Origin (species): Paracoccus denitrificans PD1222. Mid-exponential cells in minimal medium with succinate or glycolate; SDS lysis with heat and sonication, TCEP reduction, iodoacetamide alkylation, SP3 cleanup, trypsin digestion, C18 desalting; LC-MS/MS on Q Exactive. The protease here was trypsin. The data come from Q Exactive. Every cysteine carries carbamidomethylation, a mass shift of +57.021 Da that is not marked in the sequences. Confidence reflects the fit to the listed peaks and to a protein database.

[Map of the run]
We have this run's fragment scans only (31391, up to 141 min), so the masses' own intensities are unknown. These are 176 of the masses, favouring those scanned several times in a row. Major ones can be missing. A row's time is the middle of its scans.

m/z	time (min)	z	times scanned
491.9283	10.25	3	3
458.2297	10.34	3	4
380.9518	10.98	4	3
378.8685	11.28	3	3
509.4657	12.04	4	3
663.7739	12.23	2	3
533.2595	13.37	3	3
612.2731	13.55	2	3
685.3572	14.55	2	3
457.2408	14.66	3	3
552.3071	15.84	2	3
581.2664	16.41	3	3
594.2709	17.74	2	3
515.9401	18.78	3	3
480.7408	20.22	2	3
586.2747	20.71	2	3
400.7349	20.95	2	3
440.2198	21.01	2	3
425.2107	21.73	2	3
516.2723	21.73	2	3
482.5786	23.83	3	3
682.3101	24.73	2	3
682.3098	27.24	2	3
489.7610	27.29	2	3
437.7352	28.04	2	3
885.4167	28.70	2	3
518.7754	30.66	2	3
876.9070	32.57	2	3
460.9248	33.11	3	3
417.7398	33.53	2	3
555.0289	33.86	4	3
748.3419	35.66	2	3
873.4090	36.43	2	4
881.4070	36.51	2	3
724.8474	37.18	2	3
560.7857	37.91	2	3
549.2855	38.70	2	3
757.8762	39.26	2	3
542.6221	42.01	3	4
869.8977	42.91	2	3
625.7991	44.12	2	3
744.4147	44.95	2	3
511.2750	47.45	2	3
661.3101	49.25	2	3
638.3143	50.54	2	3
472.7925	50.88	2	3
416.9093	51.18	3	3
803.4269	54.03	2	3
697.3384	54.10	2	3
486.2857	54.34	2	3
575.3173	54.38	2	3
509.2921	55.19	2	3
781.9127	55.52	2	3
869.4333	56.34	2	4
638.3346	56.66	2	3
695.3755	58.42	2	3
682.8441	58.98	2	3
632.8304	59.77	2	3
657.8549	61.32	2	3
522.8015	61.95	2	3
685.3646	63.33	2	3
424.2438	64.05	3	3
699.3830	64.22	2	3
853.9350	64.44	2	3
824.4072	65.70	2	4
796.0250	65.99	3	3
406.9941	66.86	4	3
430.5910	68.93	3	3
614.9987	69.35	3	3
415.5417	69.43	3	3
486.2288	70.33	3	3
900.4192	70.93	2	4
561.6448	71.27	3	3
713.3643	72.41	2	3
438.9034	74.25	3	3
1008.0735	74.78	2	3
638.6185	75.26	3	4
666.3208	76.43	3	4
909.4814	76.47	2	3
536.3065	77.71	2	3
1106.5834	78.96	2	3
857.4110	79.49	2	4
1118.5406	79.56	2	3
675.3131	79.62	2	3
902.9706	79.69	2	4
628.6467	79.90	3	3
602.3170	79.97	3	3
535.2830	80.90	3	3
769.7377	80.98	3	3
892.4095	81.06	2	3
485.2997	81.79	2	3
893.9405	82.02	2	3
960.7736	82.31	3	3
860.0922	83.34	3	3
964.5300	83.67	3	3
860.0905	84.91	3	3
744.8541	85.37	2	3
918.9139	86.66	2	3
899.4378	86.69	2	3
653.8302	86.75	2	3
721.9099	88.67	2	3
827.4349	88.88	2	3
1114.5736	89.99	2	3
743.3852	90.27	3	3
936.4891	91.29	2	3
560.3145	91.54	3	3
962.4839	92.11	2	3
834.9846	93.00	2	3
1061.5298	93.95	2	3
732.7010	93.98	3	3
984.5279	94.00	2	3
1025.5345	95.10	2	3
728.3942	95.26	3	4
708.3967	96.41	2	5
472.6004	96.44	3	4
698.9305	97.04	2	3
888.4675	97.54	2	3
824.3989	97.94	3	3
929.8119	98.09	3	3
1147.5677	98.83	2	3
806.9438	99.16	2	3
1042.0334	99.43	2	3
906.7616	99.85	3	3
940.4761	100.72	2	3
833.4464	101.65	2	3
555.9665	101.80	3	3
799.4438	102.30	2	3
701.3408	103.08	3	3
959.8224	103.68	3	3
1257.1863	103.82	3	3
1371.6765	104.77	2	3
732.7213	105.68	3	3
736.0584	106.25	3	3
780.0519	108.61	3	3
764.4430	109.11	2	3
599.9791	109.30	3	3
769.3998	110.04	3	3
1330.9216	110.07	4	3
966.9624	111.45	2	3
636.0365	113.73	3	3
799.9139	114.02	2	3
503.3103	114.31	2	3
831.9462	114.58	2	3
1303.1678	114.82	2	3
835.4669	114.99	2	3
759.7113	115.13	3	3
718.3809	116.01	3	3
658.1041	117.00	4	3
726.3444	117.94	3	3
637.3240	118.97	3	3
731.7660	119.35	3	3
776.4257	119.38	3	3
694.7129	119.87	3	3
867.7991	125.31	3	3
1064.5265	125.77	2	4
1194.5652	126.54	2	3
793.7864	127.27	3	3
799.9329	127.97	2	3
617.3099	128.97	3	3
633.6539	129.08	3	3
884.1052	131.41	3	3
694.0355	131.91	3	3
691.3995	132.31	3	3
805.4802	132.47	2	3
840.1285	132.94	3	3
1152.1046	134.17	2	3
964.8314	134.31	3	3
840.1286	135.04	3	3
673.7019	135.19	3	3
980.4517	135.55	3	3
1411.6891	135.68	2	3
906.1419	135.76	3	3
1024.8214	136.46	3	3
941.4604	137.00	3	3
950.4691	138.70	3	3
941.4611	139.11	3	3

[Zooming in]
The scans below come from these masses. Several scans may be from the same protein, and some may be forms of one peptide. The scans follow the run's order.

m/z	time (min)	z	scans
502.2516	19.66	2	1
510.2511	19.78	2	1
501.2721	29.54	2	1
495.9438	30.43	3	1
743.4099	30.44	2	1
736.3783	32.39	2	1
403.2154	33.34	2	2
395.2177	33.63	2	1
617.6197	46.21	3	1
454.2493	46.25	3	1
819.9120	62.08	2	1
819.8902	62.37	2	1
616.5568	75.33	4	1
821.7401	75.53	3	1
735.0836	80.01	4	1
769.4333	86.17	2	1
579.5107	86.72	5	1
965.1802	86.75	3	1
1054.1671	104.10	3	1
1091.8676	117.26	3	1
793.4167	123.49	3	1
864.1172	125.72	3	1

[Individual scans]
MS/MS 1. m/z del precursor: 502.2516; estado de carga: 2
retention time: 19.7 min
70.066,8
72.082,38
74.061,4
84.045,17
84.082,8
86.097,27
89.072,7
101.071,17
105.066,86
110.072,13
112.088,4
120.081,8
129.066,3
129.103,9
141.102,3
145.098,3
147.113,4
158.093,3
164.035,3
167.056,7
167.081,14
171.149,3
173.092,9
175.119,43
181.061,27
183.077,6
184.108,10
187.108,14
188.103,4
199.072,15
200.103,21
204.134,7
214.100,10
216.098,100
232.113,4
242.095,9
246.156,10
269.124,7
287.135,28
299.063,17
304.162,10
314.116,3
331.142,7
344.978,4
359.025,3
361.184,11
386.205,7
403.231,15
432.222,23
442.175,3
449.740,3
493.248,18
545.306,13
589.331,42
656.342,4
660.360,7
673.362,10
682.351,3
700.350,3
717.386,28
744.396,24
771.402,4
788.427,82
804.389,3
Peaks accounted for: 175.119 = y1; 304.162 = y2; 361.184 = y3; 432.222 = y4; 545.306 = y5; 673.362 = y6; 744.396 = y7; 331.142 = b3; 700.350 = b7; 158.093 = y1-17; 287.135 = y2-17; 656.342 = y6-17; 242.095 = b2-18; 314.116 = b3-17; 442.175 = b4-17; 101.071 = a1; 232.113 = a2; 493.248 = precursor-18(2+); 84.045 = imm E-18; 86.097 = imm L/I; 112.088 = imm R-17
Suggested sequence: QMAQIAGER
Posterior probability: 99%
From: UDP-N-acetylmuramoyl-L-alanyl-D-glutamate--2,6-diaminopimelate ligase (murE, A1AZK4)

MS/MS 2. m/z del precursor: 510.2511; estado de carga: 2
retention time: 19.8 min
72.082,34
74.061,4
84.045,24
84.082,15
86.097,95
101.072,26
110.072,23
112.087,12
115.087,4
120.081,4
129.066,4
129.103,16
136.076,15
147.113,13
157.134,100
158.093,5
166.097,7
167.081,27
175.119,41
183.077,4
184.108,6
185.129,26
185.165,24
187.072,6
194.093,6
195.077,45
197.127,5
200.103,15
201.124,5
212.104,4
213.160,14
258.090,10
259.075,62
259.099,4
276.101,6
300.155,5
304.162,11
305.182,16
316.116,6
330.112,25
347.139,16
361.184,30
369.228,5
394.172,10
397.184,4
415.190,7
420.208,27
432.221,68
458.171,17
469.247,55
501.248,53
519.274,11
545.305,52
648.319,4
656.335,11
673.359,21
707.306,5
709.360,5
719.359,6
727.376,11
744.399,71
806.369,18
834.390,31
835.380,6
Relative to scan 1, the neutral mass is about 16.00 Da heavier. The peaks in common include scan 1's y1, y2, y3, y4, y5, y6 and y7. Moved by the same mass: scan 1's b3 to 347.139.
Peaks accounted for: 175.119 = y1; 304.162 = y2; 361.184 = y3; 432.221 = y4; 545.305 = y5; 673.359 = y6; 744.399 = y7; 276.101 = b2; 347.139 = b3; 158.093 = y1-17; 415.190 = y4-17; 656.335 = y6-17; 727.376 = y7-17; 212.104 = b2-64; 258.090 = b2-18; 259.075 = b2-17; 330.112 = b3-17; 458.171 = b4-17; 101.072 = a1; 501.248 = precursor-18(2+); 129.066 = internal AG; 157.134 = internal IA-28; 185.129 = internal IA; 187.072 = internal GE; 200.103 = internal AQ; 84.045 = imm E-18; 86.097 = imm L/I; 112.087 = imm R-17
Suggested sequence: QM[+15.9949]AQIAGER
Posterior probability: 99%
From: UDP-N-acetylmuramoyl-L-alanyl-D-glutamate--2,6-diaminopimelate ligase (murE, A1AZK4)

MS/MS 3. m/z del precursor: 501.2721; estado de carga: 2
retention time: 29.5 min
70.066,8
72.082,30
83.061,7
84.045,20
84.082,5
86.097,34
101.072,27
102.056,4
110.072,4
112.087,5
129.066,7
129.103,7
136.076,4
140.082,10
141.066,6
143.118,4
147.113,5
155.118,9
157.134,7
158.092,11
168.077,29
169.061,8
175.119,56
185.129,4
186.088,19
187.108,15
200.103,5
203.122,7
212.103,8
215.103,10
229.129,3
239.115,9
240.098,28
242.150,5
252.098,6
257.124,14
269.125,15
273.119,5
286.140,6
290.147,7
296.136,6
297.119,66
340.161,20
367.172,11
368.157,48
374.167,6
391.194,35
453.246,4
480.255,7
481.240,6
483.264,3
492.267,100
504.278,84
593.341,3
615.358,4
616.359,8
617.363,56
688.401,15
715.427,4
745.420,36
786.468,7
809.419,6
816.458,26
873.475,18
Peaks accounted for: 175.119 = y1; 290.147 = y2; 391.194 = y3; 504.278 = y4; 617.363 = y5; 688.401 = y6; 745.420 = y7; 816.458 = y8; 873.475 = y9; 186.088 = b2; 257.124 = b3; 273.119 = y2-17; 374.167 = y3-17; 168.077 = b2-18; 169.061 = b2-17; 239.115 = b3-18; 240.098 = b3-17; 296.136 = b4-18; 297.119 = b4-17; 367.172 = b5-18; 368.157 = b5-17; 480.255 = b6-18; 481.240 = b6-17; 593.341 = b7-18; 809.419 = b9-18; 101.072 = a1; 158.092 = a2; 229.129 = a3; 492.267 = precursor-18(2+); 129.066 = internal GA; 157.134 = internal AI-28; 185.129 = internal AI; 200.103 = internal AGA; 242.150 = internal GAI; 84.045 = imm Q-17; 86.097 = imm L/I; 112.087 = imm R-17
Suggested sequence: QGAGAILTDR
Posterior probability: 99%
From: UDP-N-acetylmuramoyl-L-alanyl-D-glutamate--2,6-diaminopimelate ligase (murE, A1AZK4)

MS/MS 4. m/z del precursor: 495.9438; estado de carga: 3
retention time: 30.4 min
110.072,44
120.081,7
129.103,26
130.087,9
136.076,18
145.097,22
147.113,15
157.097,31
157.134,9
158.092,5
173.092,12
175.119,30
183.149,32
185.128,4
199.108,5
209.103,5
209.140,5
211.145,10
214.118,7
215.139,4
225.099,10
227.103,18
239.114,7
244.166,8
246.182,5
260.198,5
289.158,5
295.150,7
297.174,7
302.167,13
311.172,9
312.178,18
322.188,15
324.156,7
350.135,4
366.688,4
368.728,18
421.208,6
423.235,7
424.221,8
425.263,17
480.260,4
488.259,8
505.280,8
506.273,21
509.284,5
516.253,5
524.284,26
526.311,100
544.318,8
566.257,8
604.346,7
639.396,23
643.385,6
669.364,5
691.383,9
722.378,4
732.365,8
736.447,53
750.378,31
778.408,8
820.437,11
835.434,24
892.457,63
Peaks accounted for: 175.119 = y1; 312.178 = y2; 425.263 = y3; 526.311 = y4; 639.396 = y5; 736.447 = y6; 368.728 = y6(2+); 185.128 = b2; 322.188 = b3; 423.235 = b4; 524.284 = b5; 311.172 = b6(2+); 750.378 = b7; 424.221 = b8(2+); 158.092 = y1-17; 295.150 = y2-17; 509.284 = y4-17; 506.273 = b5-18; 302.167 = b6-18(2+); 732.365 = b7-18; 366.688 = b7-18(2+); 157.134 = a2; 183.149 = internal PI-28; 199.108 = internal TP; 209.103 = internal AH; 211.145 = internal PI; 215.139 = internal IT; 227.103 = internal PE; 239.114 = internal HT; 324.156 = internal PEP; 110.072 = imm H
Suggested sequence: LAHTTPEPITLHR
Posterior probability: 99%
From: UDP-N-acetylmuramoyl-L-alanyl-D-glutamate--2,6-diaminopimelate ligase (murE, A1AZK4)
Likely co-fragmented peptide: VGGSSVNMLK, 2+, precursor 496.26. Ions: 147.113 = y1; 157.097 = b2; 214.118 = b3; 260.198 = y2; 505.280 = y4; 604.346 = y5; 691.383 = y6; 835.434 = y8; 892.457 = y9

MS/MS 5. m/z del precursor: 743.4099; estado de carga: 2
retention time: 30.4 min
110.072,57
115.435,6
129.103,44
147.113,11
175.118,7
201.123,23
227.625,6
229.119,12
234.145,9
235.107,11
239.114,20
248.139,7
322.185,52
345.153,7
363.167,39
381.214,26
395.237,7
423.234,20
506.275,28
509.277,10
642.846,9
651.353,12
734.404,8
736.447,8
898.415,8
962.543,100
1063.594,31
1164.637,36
The same neutral mass as scan 4, at another charge and at about the same time. Recurring here: scan 4's b3, b4, y1 and y6.
Peaks accounted for: 175.118 = y1; 736.447 = y6; 962.543 = y8; 1063.594 = y9; 1164.637 = y10; 651.353 = y11(2+); 322.185 = b3; 423.234 = b4; 509.277 = y4-17; 642.846 = y11-17(2+); 506.275 = b5-18; 395.237 = a4; 734.404 = precursor-18(2+); 239.114 = internal HT; 110.072 = imm H
Suggested sequence: LAHTTPEPITLHR
Posterior probability: 99%
From: UDP-N-acetylmuramoyl-L-alanyl-D-glutamate--2,6-diaminopimelate ligase (murE, A1AZK4)

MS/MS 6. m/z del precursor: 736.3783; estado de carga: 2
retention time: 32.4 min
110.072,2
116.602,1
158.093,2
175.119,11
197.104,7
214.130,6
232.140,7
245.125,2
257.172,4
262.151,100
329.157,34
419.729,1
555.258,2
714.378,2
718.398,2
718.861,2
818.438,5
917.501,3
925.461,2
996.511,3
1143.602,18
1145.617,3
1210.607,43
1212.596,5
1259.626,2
Peaks accounted for: 175.119 = y1; 262.151 = y2; 818.438 = y8; 917.501 = y9; 1143.602 = y11; 214.130 = b2; 329.157 = b3; 555.258 = b5; 996.511 = b10; 1210.607 = b12; 158.093 = y1-17; 245.125 = y2-17; 197.104 = b2-17
Suggested sequence: GRDPEVTGLAVDSR
Posterior probability: 99%
From: UDP-N-acetylmuramoyl-L-alanyl-D-glutamate--2,6-diaminopimelate ligase (murE, A1AZK4)

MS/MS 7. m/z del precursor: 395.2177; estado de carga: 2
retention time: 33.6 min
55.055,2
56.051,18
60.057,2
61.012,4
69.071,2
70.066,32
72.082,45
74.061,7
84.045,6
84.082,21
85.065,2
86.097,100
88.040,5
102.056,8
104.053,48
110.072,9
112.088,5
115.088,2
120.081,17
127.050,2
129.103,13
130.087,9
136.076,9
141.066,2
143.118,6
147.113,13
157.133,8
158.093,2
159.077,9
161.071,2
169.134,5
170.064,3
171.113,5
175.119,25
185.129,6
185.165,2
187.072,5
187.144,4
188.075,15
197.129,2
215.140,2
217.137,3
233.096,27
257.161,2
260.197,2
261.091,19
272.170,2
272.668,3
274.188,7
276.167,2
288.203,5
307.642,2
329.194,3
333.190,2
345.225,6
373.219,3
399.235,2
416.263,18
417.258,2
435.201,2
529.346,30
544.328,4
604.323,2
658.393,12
Peaks accounted for: 175.119 = y1; 274.188 = y2; 345.225 = y3; 416.263 = y4; 529.346 = y5; 658.393 = y6; 261.091 = b2; 158.093 = y1-17; 257.161 = y2-17; 399.235 = y4-17; 233.096 = a2; 143.118 = internal AV-28; 157.133 = internal LA-28; 171.113 = internal AV; 185.129 = internal LA; 72.082 = imm V; 84.045 = imm E-18; 86.097 = imm L/I; 102.056 = imm E; 104.053 = imm M; 112.088 = imm R-17
Suggested sequence: MELAAVR
Posterior probability: 99%
From: UDP-N-acetylmuramoyl-L-alanyl-D-glutamate--2,6-diaminopimelate ligase (murE, A1AZK4)

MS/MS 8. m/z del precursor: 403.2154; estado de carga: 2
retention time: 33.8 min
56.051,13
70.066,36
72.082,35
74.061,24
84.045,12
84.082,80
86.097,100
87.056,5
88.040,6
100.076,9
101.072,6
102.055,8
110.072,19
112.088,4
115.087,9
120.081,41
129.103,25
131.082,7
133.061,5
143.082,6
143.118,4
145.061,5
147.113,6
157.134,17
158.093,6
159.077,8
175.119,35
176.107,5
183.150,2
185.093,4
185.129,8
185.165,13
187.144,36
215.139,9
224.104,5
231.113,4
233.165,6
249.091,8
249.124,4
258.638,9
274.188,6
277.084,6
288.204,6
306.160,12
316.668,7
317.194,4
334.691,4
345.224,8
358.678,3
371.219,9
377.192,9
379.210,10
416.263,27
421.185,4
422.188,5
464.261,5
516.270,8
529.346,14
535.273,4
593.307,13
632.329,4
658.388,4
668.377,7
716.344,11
Relative to scan 7, this peptide measures about 16.00 Da heavier. Recurring here: that scan's y1, y2, y3, y4, y5 and y6. Shifted by that mass: that scan's b2 to 277.084.
Peaks accounted for: 175.119 = y1; 274.188 = y2; 345.224 = y3; 416.263 = y4; 529.346 = y5; 658.388 = y6; 277.084 = b2; 158.093 = y1-17; 249.091 = a2; 371.219 = precursor-64(2+); 72.082 = imm V; 84.045 = imm E-18; 86.097 = imm L/I; 102.055 = imm E; 112.088 = imm R-17
Suggested sequence: M[+15.9949]ELAAVR
Posterior probability: 99%
From: UDP-N-acetylmuramoyl-L-alanyl-D-glutamate--2,6-diaminopimelate ligase (murE, A1AZK4)

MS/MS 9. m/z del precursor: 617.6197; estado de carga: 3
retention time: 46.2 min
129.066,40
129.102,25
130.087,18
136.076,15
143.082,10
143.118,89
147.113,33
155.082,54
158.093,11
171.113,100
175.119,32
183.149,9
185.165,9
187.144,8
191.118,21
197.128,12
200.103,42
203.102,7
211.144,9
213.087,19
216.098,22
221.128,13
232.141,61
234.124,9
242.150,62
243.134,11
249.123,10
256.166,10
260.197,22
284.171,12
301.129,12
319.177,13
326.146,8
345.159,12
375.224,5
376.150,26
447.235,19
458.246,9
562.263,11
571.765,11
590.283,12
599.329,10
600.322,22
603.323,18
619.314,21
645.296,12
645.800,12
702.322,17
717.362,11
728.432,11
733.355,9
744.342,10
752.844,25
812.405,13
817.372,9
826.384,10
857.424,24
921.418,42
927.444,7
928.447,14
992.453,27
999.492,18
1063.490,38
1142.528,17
Peaks accounted for: 147.113 = y1; 284.171 = y2; 447.235 = y3; 812.405 = y6; 1142.528 = y9; 571.765 = y9(2+); 702.322 = y11(2+); 752.844 = y12(2+); 826.384 = y13(2+); 129.066 = b2; 200.103 = b3; 562.263 = b6; 645.296 = b12(2+); 129.102 = y1-18; 130.087 = y1-17; 817.372 = y13-18(2+); 136.076 = imm Y; 645.800 = b12(2+) 13C
Suggested sequence: AGAFTNFSQDHLDYHK
Posterior probability: 99%
From: UDP-N-acetylmuramoyl-L-alanyl-D-glutamate--2,6-diaminopimelate ligase (murE, A1AZK4)
Likely co-fragmented peptide: AVAAGMNPM[+15.9949]DLK, 2+, precursor 617.30. Ions: 171.113 = b2; 242.150 = b3; 260.197 = y2; 375.224 = y3; 619.314 = y5; 733.355 = y6; 921.418 = y8; 992.453 = y9; 1063.490 = y10

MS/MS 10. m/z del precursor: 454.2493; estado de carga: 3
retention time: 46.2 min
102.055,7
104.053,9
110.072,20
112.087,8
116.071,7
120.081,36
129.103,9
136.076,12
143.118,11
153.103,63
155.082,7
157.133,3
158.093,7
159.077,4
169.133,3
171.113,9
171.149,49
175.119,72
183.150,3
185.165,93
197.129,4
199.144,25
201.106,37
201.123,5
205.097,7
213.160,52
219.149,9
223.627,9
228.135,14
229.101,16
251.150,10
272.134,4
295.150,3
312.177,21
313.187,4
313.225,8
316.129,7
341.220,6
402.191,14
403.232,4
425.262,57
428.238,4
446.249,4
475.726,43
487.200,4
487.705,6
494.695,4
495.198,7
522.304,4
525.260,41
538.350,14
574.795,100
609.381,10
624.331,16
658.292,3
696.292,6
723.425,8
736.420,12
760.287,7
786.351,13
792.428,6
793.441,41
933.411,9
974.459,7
Peaks accounted for: 175.119 = y1; 446.249 = y3; 223.627 = y3(2+); 402.191 = y8(2+); 475.726 = y9(2+); 525.260 = y10(2+); 574.795 = y11(2+); 624.331 = y12(2+); 213.160 = b2; 158.093 = y1-17; 272.134 = y2-18; 428.238 = y3-18; 658.292 = y6-17; 786.351 = y8-17; 933.411 = y9-17; 185.165 = a2; 171.149 = internal VV-28; 199.144 = internal VV; 205.097 = internal FG; 403.232 = internal VVFG; 112.087 = imm R-17; 120.081 = imm F
Suggested sequence: IVVVFGAGGDRDR
Posterior probability: 99%
From: UDP-N-acetylmuramoyl-L-alanyl-D-glutamate--2,6-diaminopimelate ligase (murE, A1AZK4)

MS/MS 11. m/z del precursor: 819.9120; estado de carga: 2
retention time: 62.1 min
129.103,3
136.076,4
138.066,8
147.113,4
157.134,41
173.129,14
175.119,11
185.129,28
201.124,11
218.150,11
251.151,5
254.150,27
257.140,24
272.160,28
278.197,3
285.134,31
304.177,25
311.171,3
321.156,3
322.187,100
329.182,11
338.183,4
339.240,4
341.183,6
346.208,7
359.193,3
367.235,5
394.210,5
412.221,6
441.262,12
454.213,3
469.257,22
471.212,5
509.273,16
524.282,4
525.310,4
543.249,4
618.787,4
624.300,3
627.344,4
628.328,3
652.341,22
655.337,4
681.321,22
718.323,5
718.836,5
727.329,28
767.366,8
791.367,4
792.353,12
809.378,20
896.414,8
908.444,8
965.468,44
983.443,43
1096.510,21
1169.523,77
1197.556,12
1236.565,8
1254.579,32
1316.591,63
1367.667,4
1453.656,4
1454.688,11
Peaks accounted for: 147.113 = y1; 218.150 = y2; 346.208 = y3; 509.273 = y4; 624.300 = y5; 681.321 = y6; 809.378 = y7; 908.444 = y8; 965.468 = y9; 1096.510 = y10; 1197.556 = y11; 1254.579 = y12; 1367.667 = y13; 1454.688 = y14; 185.129 = b2; 272.160 = b3; 129.103 = y1-18; 201.124 = y2-17; 329.182 = y3-17; 791.367 = y7-18; 792.353 = y7-17; 1236.565 = y12-18; 618.787 = y12-18(2+); 254.150 = b3-18; 367.235 = b4-18; 157.134 = a2; 359.193 = internal SLGT; 136.076 = imm Y
Suggested sequence: AISLGTMGVQGDYQAK
Posterior probability: 99%
From: UDP-N-acetylmuramoyl-L-alanyl-D-glutamate--2,6-diaminopimelate ligase (murE, A1AZK4)
Likely co-fragmented peptide: ALHFWSEDQSVYR, 2+, precursor 819.39. Ions: 175.119 = y1; 322.187 = b3; 338.183 = y2; 469.257 = b4; 524.282 = y4; 652.341 = y5; 655.337 = b5; 767.366 = y6; 896.414 = y7; 983.443 = y8; 1169.523 = y9; 1316.591 = y10; 1453.656 = y11

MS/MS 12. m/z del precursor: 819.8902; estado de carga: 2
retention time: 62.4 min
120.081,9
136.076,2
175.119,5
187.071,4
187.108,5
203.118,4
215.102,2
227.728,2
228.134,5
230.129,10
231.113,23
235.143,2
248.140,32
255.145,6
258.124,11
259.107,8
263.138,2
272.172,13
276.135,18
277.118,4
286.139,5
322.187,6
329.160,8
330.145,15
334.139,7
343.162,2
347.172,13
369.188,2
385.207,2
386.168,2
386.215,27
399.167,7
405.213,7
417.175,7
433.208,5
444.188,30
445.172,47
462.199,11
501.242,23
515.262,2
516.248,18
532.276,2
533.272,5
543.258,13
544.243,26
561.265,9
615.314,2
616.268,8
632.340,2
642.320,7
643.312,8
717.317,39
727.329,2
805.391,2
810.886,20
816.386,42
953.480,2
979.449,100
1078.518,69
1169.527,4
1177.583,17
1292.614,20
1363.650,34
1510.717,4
Peaks accounted for: 175.119 = y1; 272.172 = y2; 386.215 = y3; 501.242 = y4; 616.268 = y5; 717.317 = y6; 816.386 = y7; 979.449 = y8; 1078.518 = y9; 1177.583 = y10; 1292.614 = y11; 1363.650 = y12; 1510.717 = y13; 276.135 = b2; 347.172 = b3; 462.199 = b4; 561.265 = b5; 255.145 = y2-17; 369.188 = y3-17; 258.124 = b2-18; 259.107 = b2-17; 329.160 = b3-18; 330.145 = b3-17; 444.188 = b4-18; 445.172 = b4-17; 543.258 = b5-18; 544.243 = b5-17; 642.320 = b6-18; 643.312 = b6-17; 805.391 = b7-18; 248.140 = a2; 533.272 = a5; 810.886 = precursor-18(2+); 187.071 = internal AD; 187.108 = internal DV-28; 215.102 = internal DV; 235.143 = internal VY-28; 263.138 = internal VY; 286.139 = internal ADV; 334.139 = internal FAD; 385.207 = internal ADVV; 433.208 = internal FADV; 120.081 = imm F; 136.076 = imm Y
Suggested sequence: QFADVVYVTDDNPR
Posterior probability: 99%
From: UDP-N-acetylmuramoyl-L-alanyl-D-glutamate--2,6-diaminopimelate ligase (murE, A1AZK4)

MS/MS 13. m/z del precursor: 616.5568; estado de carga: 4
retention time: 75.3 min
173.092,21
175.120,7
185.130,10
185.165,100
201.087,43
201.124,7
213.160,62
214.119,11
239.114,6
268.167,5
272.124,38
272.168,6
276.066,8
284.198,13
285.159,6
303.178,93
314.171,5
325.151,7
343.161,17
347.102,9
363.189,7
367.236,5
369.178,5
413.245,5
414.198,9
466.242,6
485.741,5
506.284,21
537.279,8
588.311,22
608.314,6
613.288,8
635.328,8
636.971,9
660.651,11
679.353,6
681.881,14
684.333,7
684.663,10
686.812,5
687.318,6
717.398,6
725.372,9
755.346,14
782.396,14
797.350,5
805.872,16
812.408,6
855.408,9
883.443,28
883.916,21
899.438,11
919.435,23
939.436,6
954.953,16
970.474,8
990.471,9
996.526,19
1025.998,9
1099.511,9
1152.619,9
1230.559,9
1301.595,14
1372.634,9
Peaks accounted for: 175.120 = y1; 303.178 = y2; 588.311 = y5; 725.372 = y6; 363.189 = y6(2+); 812.408 = y7; 899.438 = y8; 970.474 = y9; 485.741 = y9(2+); 1099.511 = y10; 1230.559 = y11; 1301.595 = y12; 1372.634 = y13; 686.812 = y13(2+); 755.346 = y14(2+); 805.872 = y15(2+); 855.408 = y16(2+); 883.916 = y17(2+); 919.435 = y18(2+); 613.288 = y18(3+); 954.953 = y19(2+); 636.971 = y19(3+); 990.471 = y20(2+); 660.651 = y20(3+); 1025.998 = y21(2+); 684.333 = y21(3+); 213.160 = b2; 284.198 = b3; 413.245 = b4; 797.350 = y15-17(2+); 185.165 = a2; 173.092 = internal AE-28; 185.130 = internal LA; 201.087 = internal AE; 201.124 = internal VT; 214.119 = internal AAA; 239.114 = internal TH; 272.124 = internal AEA; 314.171 = internal LAE; 343.161 = internal AEAA; 414.198 = internal GLDQ; 684.663 = y21(3+) 13C; 687.318 = y13(2+) 13C
Suggested sequence: VLAEAAAAGVTHAAMEASSHGLDQR
Posterior probability: 99%
From: UDP-N-acetylmuramoyl-L-alanyl-D-glutamate--2,6-diaminopimelate ligase (murE, A1AZK4)

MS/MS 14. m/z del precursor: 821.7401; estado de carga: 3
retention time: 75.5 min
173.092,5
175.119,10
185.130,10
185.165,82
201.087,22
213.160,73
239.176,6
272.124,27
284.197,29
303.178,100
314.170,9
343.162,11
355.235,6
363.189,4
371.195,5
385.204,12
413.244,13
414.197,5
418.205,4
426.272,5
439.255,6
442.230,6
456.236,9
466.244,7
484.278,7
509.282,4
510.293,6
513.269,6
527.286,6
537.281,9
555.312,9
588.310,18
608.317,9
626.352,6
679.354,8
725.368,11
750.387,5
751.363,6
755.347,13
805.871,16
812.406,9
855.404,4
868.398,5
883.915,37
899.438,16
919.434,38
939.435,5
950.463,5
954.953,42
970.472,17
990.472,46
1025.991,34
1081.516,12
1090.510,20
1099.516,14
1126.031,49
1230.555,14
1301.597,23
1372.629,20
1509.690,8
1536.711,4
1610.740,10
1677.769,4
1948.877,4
Same neutral mass as scan 13, in a different charge state and at about the same time. Shared peaks include scan 13's y14(2+), y15(2+), y16(2+), y17(2+), y18(2+), y19(2+), y20(2+) and y21(2+).
Peaks accounted for: 175.119 = y1; 303.178 = y2; 418.205 = y3; 588.310 = y5; 725.368 = y6; 363.189 = y6(2+); 812.406 = y7; 899.438 = y8; 970.472 = y9; 1099.516 = y10; 1230.555 = y11; 1301.597 = y12; 1372.629 = y13; 1509.690 = y14; 755.347 = y14(2+); 1610.740 = y15; 805.871 = y15(2+); 855.404 = y16(2+); 883.915 = y17(2+); 919.434 = y18(2+); 954.953 = y19(2+); 990.472 = y20(2+); 1025.991 = y21(2+); 1090.510 = y22(2+); 1126.031 = y23(2+); 213.160 = b2; 284.197 = b3; 413.244 = b4; 484.278 = b5; 555.312 = b6; 626.352 = b7; 185.165 = a2; 173.092 = internal AE-28; 185.130 = internal LA; 201.087 = internal AE; 272.124 = internal AEA; 314.170 = internal LAE; 343.162 = internal AEAA; 414.197 = internal GLDQ
Suggested sequence: VLAEAAAAGVTHAAMEASSHGLDQR
Posterior probability: 99%
From: UDP-N-acetylmuramoyl-L-alanyl-D-glutamate--2,6-diaminopimelate ligase (murE, A1AZK4)

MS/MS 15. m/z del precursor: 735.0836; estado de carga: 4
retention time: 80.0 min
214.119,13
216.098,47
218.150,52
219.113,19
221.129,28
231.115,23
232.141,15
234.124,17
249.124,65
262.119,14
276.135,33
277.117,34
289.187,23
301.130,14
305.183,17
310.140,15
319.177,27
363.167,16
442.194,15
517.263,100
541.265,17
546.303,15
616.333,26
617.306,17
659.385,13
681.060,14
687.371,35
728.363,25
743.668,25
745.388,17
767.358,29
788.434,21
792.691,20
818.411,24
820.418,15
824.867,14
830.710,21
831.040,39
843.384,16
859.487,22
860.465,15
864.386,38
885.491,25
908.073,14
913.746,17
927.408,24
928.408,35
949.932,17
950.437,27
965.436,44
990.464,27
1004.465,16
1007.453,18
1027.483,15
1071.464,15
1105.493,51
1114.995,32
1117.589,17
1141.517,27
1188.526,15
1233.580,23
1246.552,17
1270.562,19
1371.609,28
Peaks accounted for: 218.150 = y2; 289.187 = y3; 728.363 = y6; 843.384 = y7; 990.464 = y8; 1105.493 = y9; 1233.580 = y10; 767.358 = y12(2+); 824.867 = y13(2+); 949.932 = y15(2+); 1007.453 = y16(2+); 1071.464 = y17(2+); 1114.995 = y18(2+); 743.668 = y18(3+); 1188.526 = y19(2+); 792.691 = y19(3+); 830.710 = y20(3+); 864.386 = y21(3+); 965.436 = b17-18(2+); 276.135 = internal GAF; 363.167 = internal FTN; 831.040 = y20(3+) 13C; 950.437 = y15(2+) 13C
Suggested sequence: AGAFTNFSQDHLDYHKDFDEYFAAK
Posterior probability: 99%
From: UDP-N-acetylmuramoyl-L-alanyl-D-glutamate--2,6-diaminopimelate ligase (murE, A1AZK4)

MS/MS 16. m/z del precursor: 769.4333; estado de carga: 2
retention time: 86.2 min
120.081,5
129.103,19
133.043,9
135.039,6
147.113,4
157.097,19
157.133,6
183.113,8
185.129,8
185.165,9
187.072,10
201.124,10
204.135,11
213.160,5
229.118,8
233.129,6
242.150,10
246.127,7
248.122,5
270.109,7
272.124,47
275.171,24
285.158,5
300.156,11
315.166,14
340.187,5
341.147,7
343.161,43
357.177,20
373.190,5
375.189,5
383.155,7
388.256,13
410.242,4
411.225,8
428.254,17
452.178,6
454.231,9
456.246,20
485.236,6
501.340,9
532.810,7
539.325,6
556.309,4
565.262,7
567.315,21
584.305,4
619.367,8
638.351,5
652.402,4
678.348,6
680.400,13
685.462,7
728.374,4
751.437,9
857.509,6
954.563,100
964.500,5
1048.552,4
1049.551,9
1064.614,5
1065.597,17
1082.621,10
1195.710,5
Peaks accounted for: 147.113 = y1; 204.135 = y2; 275.171 = y3; 388.256 = y4; 501.340 = y5; 685.462 = y7; 857.509 = y9; 954.563 = y10; 1082.621 = y11; 1195.710 = y12; 157.097 = b2; 272.124 = b3; 343.161 = b4; 456.246 = b5; 584.305 = b6; 1064.614 = y11-18; 1065.597 = y11-17; 532.810 = y11-18(2+); 129.103 = a2; 315.166 = a4; 428.254 = a5; 556.309 = a6; 157.133 = internal AL-28; 185.129 = internal AL; 187.072 = internal DA; 242.150 = internal LQ; 270.109 = internal PGD; 300.156 = internal DAL; 341.147 = internal PGDA; 357.177 = internal GDAL; 410.242 = internal ALQP; 454.231 = internal PGDAL; 567.315 = internal PGDALL
Suggested sequence: GVDALQPGDALLIAGK
Posterior probability: 99%
From: UDP-N-acetylmuramoyl-L-alanyl-D-glutamate--2,6-diaminopimelate ligase (murE, A1AZK4)

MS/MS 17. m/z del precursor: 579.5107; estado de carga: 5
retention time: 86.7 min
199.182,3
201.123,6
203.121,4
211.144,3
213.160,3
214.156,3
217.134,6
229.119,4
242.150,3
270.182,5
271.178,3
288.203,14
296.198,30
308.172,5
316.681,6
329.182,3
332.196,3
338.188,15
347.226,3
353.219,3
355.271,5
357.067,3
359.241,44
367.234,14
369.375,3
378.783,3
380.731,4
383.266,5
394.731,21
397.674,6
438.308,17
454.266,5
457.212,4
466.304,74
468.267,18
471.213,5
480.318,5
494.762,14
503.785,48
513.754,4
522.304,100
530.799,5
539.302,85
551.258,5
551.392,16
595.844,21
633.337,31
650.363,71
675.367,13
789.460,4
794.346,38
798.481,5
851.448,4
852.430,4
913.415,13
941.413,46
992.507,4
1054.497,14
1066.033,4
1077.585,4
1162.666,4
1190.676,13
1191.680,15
Peaks accounted for: 288.203 = y2; 359.241 = y3; 522.304 = y4; 650.363 = y5; 852.430 = y16(2+); 675.367 = b6; 338.188 = b6(2+); 394.731 = b7(2+); 468.267 = b8(2+); 503.785 = b9(2+); 539.302 = b10(2+); 1190.676 = b11; 595.844 = b11(2+); 992.507 = b20(2+); 271.178 = y2-17; 633.337 = y5-17; 329.182 = b6-18(2+); 211.144 = internal LP; 214.156 = internal IQ-28; 242.150 = internal IQ; 308.172 = internal GHL; 332.196 = internal LFA; 353.219 = internal AALP; 551.258 = internal PGSATH; 1191.680 = b11 13C
Suggested sequence: QVRPGHLFAALPGSATHGGEFIQYALR
Posterior probability: 90%
From: UDP-N-acetylmuramoyl-L-alanyl-D-glutamate--2,6-diaminopimelate ligase (murE, A1AZK4)

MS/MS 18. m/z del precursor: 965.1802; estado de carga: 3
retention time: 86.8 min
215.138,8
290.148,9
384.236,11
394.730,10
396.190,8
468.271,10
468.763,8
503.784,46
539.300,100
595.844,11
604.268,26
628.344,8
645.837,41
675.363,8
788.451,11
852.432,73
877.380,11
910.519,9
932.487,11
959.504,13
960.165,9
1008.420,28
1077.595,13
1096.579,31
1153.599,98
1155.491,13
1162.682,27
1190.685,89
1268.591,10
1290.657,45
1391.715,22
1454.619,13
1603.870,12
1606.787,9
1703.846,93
The same neutral mass as scan 17, at another charge and at about the same time. Recurring here: scan 17's b6, b7(2+), b8(2+), b9(2+), b10(2+), b11, b11(2+) and y16(2+).
Peaks accounted for: 910.519 = y7; 1096.579 = y9; 1153.599 = y10; 1290.657 = y11; 645.837 = y11(2+); 1391.715 = y12; 1606.787 = y15; 1703.846 = y16; 852.432 = y16(2+); 384.236 = b3; 675.363 = b6; 788.451 = b7; 394.730 = b7(2+); 468.271 = b8(2+); 503.784 = b9(2+); 1077.595 = b10; 539.300 = b10(2+); 1190.685 = b11; 595.844 = b11(2+); 1603.870 = b16; 1162.682 = a11; 959.504 = precursor-17(3+); 290.148 = internal FAA
Suggested sequence: QVRPGHLFAALPGSATHGGEFIQYALR
Posterior probability: 99%
From: UDP-N-acetylmuramoyl-L-alanyl-D-glutamate--2,6-diaminopimelate ligase (murE, A1AZK4)

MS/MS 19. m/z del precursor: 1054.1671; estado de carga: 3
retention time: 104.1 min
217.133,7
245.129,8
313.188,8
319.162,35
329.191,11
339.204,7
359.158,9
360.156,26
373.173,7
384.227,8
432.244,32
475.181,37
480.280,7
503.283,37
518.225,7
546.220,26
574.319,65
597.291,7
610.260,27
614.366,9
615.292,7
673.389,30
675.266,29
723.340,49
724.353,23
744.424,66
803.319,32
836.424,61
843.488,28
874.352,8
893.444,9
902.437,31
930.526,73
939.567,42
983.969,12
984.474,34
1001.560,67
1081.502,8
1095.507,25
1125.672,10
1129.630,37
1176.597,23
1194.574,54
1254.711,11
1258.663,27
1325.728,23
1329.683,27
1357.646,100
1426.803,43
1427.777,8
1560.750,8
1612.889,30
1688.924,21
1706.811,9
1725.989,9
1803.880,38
Peaks accounted for: 319.162 = y3; 432.244 = y4; 503.283 = y5; 574.319 = y6; 673.389 = y7; 744.424 = y8; 843.488 = y9; 930.526 = y10; 1001.560 = y11; 1129.630 = y12; 1258.663 = y13; 1329.683 = y14; 1706.811 = y17; 1803.880 = y18; 902.437 = y18(2+); 983.969 = y19(2+); 610.260 = b6; 723.340 = b7; 836.424 = b8; 893.444 = b9; 1095.507 = b11; 1194.574 = b12; 1357.646 = b13; 217.133 = internal PF-28; 245.129 = internal PF; 313.188 = internal AVAA; 359.158 = internal GSDV; 360.156 = internal PFD; 373.173 = internal IGSD; 475.181 = internal PFDD; 546.220 = internal PFDDA
Suggested sequence: GHETGQIIGSDVYPFDDAEQASVAVAALDGK
Posterior probability: 90%
From: UDP-N-acetylmuramoyl-L-alanyl-D-glutamate--2,6-diaminopimelate ligase (murE, A1AZK4)
Likely co-fragmented peptide: QVGVISVTAESVPLVSTLPGR, 2+, precursor 1055.10. Ions: 329.191 = y3; 384.227 = b4; 939.567 = y9; 1254.711 = y12; 1612.889 = y16

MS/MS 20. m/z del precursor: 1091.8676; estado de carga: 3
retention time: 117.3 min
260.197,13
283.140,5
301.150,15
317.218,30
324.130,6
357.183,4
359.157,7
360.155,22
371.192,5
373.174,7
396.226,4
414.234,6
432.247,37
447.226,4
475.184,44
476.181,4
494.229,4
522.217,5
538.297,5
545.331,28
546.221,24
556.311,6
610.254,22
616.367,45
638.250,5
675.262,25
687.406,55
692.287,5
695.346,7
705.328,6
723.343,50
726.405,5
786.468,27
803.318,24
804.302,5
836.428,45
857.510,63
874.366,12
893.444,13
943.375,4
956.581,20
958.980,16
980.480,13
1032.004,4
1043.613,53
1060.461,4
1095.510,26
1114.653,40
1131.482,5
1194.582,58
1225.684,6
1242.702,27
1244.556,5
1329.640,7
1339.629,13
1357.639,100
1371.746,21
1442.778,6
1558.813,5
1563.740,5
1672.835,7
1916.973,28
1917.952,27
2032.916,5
Compared with scan 19, the neutral mass is about 113.10 Da heavier. Shared peaks include scan 19's b6, b7, b8, b9, b11, b12 and b13. Moved by the same mass: that scan's y6 to 687.406 (y7 here), y8 to 857.510 (y9 here), y9 to 956.581 (y10 here), y10 to 1043.613 (y11 here), y11 to 1114.653 (y12 here).
Peaks accounted for: 260.197 = y2; 317.218 = y3; 432.247 = y4; 545.331 = y5; 616.367 = y6; 687.406 = y7; 786.468 = y8; 857.510 = y9; 956.581 = y10; 1043.613 = y11; 1114.653 = y12; 1242.702 = y13; 1371.746 = y14; 1442.778 = y15; 1672.835 = y17; 1916.973 = y19; 958.980 = y19(2+); 324.130 = b3; 610.254 = b6; 723.343 = b7; 836.428 = b8; 893.444 = b9; 447.226 = b9(2+); 980.480 = b10; 1095.510 = b11; 1194.582 = b12; 1357.639 = b13; 1244.556 = b24(2+); 1329.640 = b26(2+); 414.234 = y4-18; 1225.684 = y13-17; 1032.004 = y20-17(2+); 705.328 = b7-18; 1339.629 = b13-18; 695.346 = a7; 301.150 = internal DGK; 359.157 = internal GSDV; 360.155 = internal PFD; 371.192 = internal AALD; 373.174 = internal IGSD; 475.184 = internal PFDD; 546.221 = internal PFDDA; 675.262 = internal PFDDAE
Suggested sequence: GHETGQIIGSDVYPFDDAEQASVAVAALDGKI
Posterior probability: 99%
From: UDP-N-acetylmuramoyl-L-alanyl-D-glutamate--2,6-diaminopimelate ligase (murE, A1AZK4)

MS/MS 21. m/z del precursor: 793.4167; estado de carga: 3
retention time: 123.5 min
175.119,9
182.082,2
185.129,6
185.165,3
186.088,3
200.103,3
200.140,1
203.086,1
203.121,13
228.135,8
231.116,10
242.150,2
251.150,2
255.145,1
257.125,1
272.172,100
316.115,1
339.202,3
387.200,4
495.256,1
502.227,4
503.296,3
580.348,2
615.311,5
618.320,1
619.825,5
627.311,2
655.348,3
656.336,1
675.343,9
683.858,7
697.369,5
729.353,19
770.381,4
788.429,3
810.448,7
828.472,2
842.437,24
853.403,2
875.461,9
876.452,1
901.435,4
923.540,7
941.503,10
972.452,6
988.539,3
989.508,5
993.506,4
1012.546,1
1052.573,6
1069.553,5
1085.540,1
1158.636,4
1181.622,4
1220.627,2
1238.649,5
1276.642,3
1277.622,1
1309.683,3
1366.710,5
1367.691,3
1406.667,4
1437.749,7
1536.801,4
Peaks accounted for: 175.119 = y1; 272.172 = y2; 387.200 = y3; 502.227 = y4; 615.311 = y5; 729.353 = y6; 842.437 = y7; 941.503 = y8; 1012.546 = y9; 1069.553 = y10; 185.129 = b2; 697.369 = b6; 810.448 = b7; 923.540 = b8; 1052.573 = b9; 1181.622 = b10; 1238.649 = b11; 619.825 = b11(2+); 1309.683 = b12; 655.348 = b12(2+); 1366.710 = b13; 683.858 = b13(2+); 1437.749 = b14; 1536.801 = b15; 255.145 = y2-17; 1220.627 = b11-18; 186.088 = internal GAG; 200.103 = internal AGA; 200.140 = internal IN-28; 228.135 = internal IN; 257.125 = internal GAGA; 316.115 = internal EEG
Suggested sequence: ALLFDHILEEGAGAVINIDDPR
Posterior probability: 99%
From: UDP-N-acetylmuramoyl-L-alanyl-D-glutamate--2,6-diaminopimelate ligase (murE, A1AZK4)
Likely co-fragmented peptide: HLPVVDEAGAMVGLISIGDAVSAR, 3+, precursor 793.09. Ions: 251.150 = b2; 503.296 = y5; 618.320 = y6; 675.343 = y7; 788.429 = y8; 875.461 = y9; 988.539 = y10; 989.508 = b10; 1276.642 = b13

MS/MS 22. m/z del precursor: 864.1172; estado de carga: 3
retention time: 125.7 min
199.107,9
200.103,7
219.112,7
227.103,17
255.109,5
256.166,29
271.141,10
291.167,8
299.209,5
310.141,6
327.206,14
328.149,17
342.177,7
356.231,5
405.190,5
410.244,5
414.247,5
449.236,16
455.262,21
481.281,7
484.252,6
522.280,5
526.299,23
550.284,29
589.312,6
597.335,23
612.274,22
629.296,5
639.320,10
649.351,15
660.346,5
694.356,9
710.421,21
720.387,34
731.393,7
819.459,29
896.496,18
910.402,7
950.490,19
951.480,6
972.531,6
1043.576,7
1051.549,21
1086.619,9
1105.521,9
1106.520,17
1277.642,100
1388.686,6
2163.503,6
Peaks accounted for: 291.167 = y3; 449.236 = y5; 550.284 = y6; 649.351 = y7; 720.387 = y8; 819.459 = y9; 950.490 = y10; 1051.549 = y11; 1277.642 = y13; 639.320 = y13(2+); 256.166 = b3; 327.206 = b4; 455.262 = b6; 526.299 = b7; 597.335 = b8; 710.421 = b9; 896.496 = b10; 1043.576 = b11; 1388.686 = y14-17; 694.356 = y14-18(2+); 299.209 = a4; 199.107 = internal PE-28; 200.103 = internal AQ; 219.112 = internal FA; 227.103 = internal PE; 271.141 = internal AAQ; 310.141 = internal PET-18; 328.149 = internal PET; 405.190 = internal WFA; 629.296 = internal PETMVA
Suggested sequence: AALAGAAALWFAAQPETMVAVTGTSGK
Posterior probability: 99%
From: UDP-N-acetylmuramoyl-L-alanyl-D-glutamate--2,6-diaminopimelate ligase (murE, A1AZK4)

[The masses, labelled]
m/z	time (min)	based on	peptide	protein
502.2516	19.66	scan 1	QMAQIAGER	murE
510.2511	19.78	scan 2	QM[+15.9949]AQIAGER	murE
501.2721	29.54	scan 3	QGAGAILTDR	murE
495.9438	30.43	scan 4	LAHTTPEPITLHR	murE
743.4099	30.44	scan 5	LAHTTPEPITLHR	murE
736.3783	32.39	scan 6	GRDPEVTGLAVDSR	murE
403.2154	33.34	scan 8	M[+15.9949]ELAAVR	murE
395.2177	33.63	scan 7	MELAAVR	murE
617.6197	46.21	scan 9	AGAFTNFSQDHLDYHK	murE
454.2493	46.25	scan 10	IVVVFGAGGDRDR	murE
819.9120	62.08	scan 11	AISLGTMGVQGDYQAK	murE
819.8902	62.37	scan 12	QFADVVYVTDDNPR	murE
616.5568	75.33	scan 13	VLAEAAAAGVTHAAMEASSHGLDQR	murE
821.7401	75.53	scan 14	VLAEAAAAGVTHAAMEASSHGLDQR	murE
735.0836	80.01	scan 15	AGAFTNFSQDHLDYHKDFDEYFAAK	murE
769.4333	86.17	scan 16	GVDALQPGDALLIAGK	murE
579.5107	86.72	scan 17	QVRPGHLFAALPGSATHGGEFIQYALR	murE
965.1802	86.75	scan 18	QVRPGHLFAALPGSATHGGEFIQYALR	murE
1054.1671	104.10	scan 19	GHETGQIIGSDVYPFDDAEQASVAVAALDGK	murE
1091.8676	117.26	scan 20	GHETGQIIGSDVYPFDDAEQASVAVAALDGKI	murE
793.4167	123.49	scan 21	ALLFDHILEEGAGAVINIDDPR	murE
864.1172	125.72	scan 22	AALAGAAALWFAAQPETMVAVTGTSGK	murE

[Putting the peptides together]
- Scans 1, 2, 3, 4, 5, 6, 7, 8, 9, 10, 11, 12, 13, 14, 15, 16, 17, 18, 19, 20, 21 and 22: 17 peptides of UDP-N-acetylmuramoyl-L-alanyl-D-glutamate--2,6-diaminopimelate ligase (murE, A1AZK4). These scans cover residues 13-63, 88-114, 132-185, 194-240, 243-251, 335-341, 373-385, 397-410 and 442-489 of its 489 residues.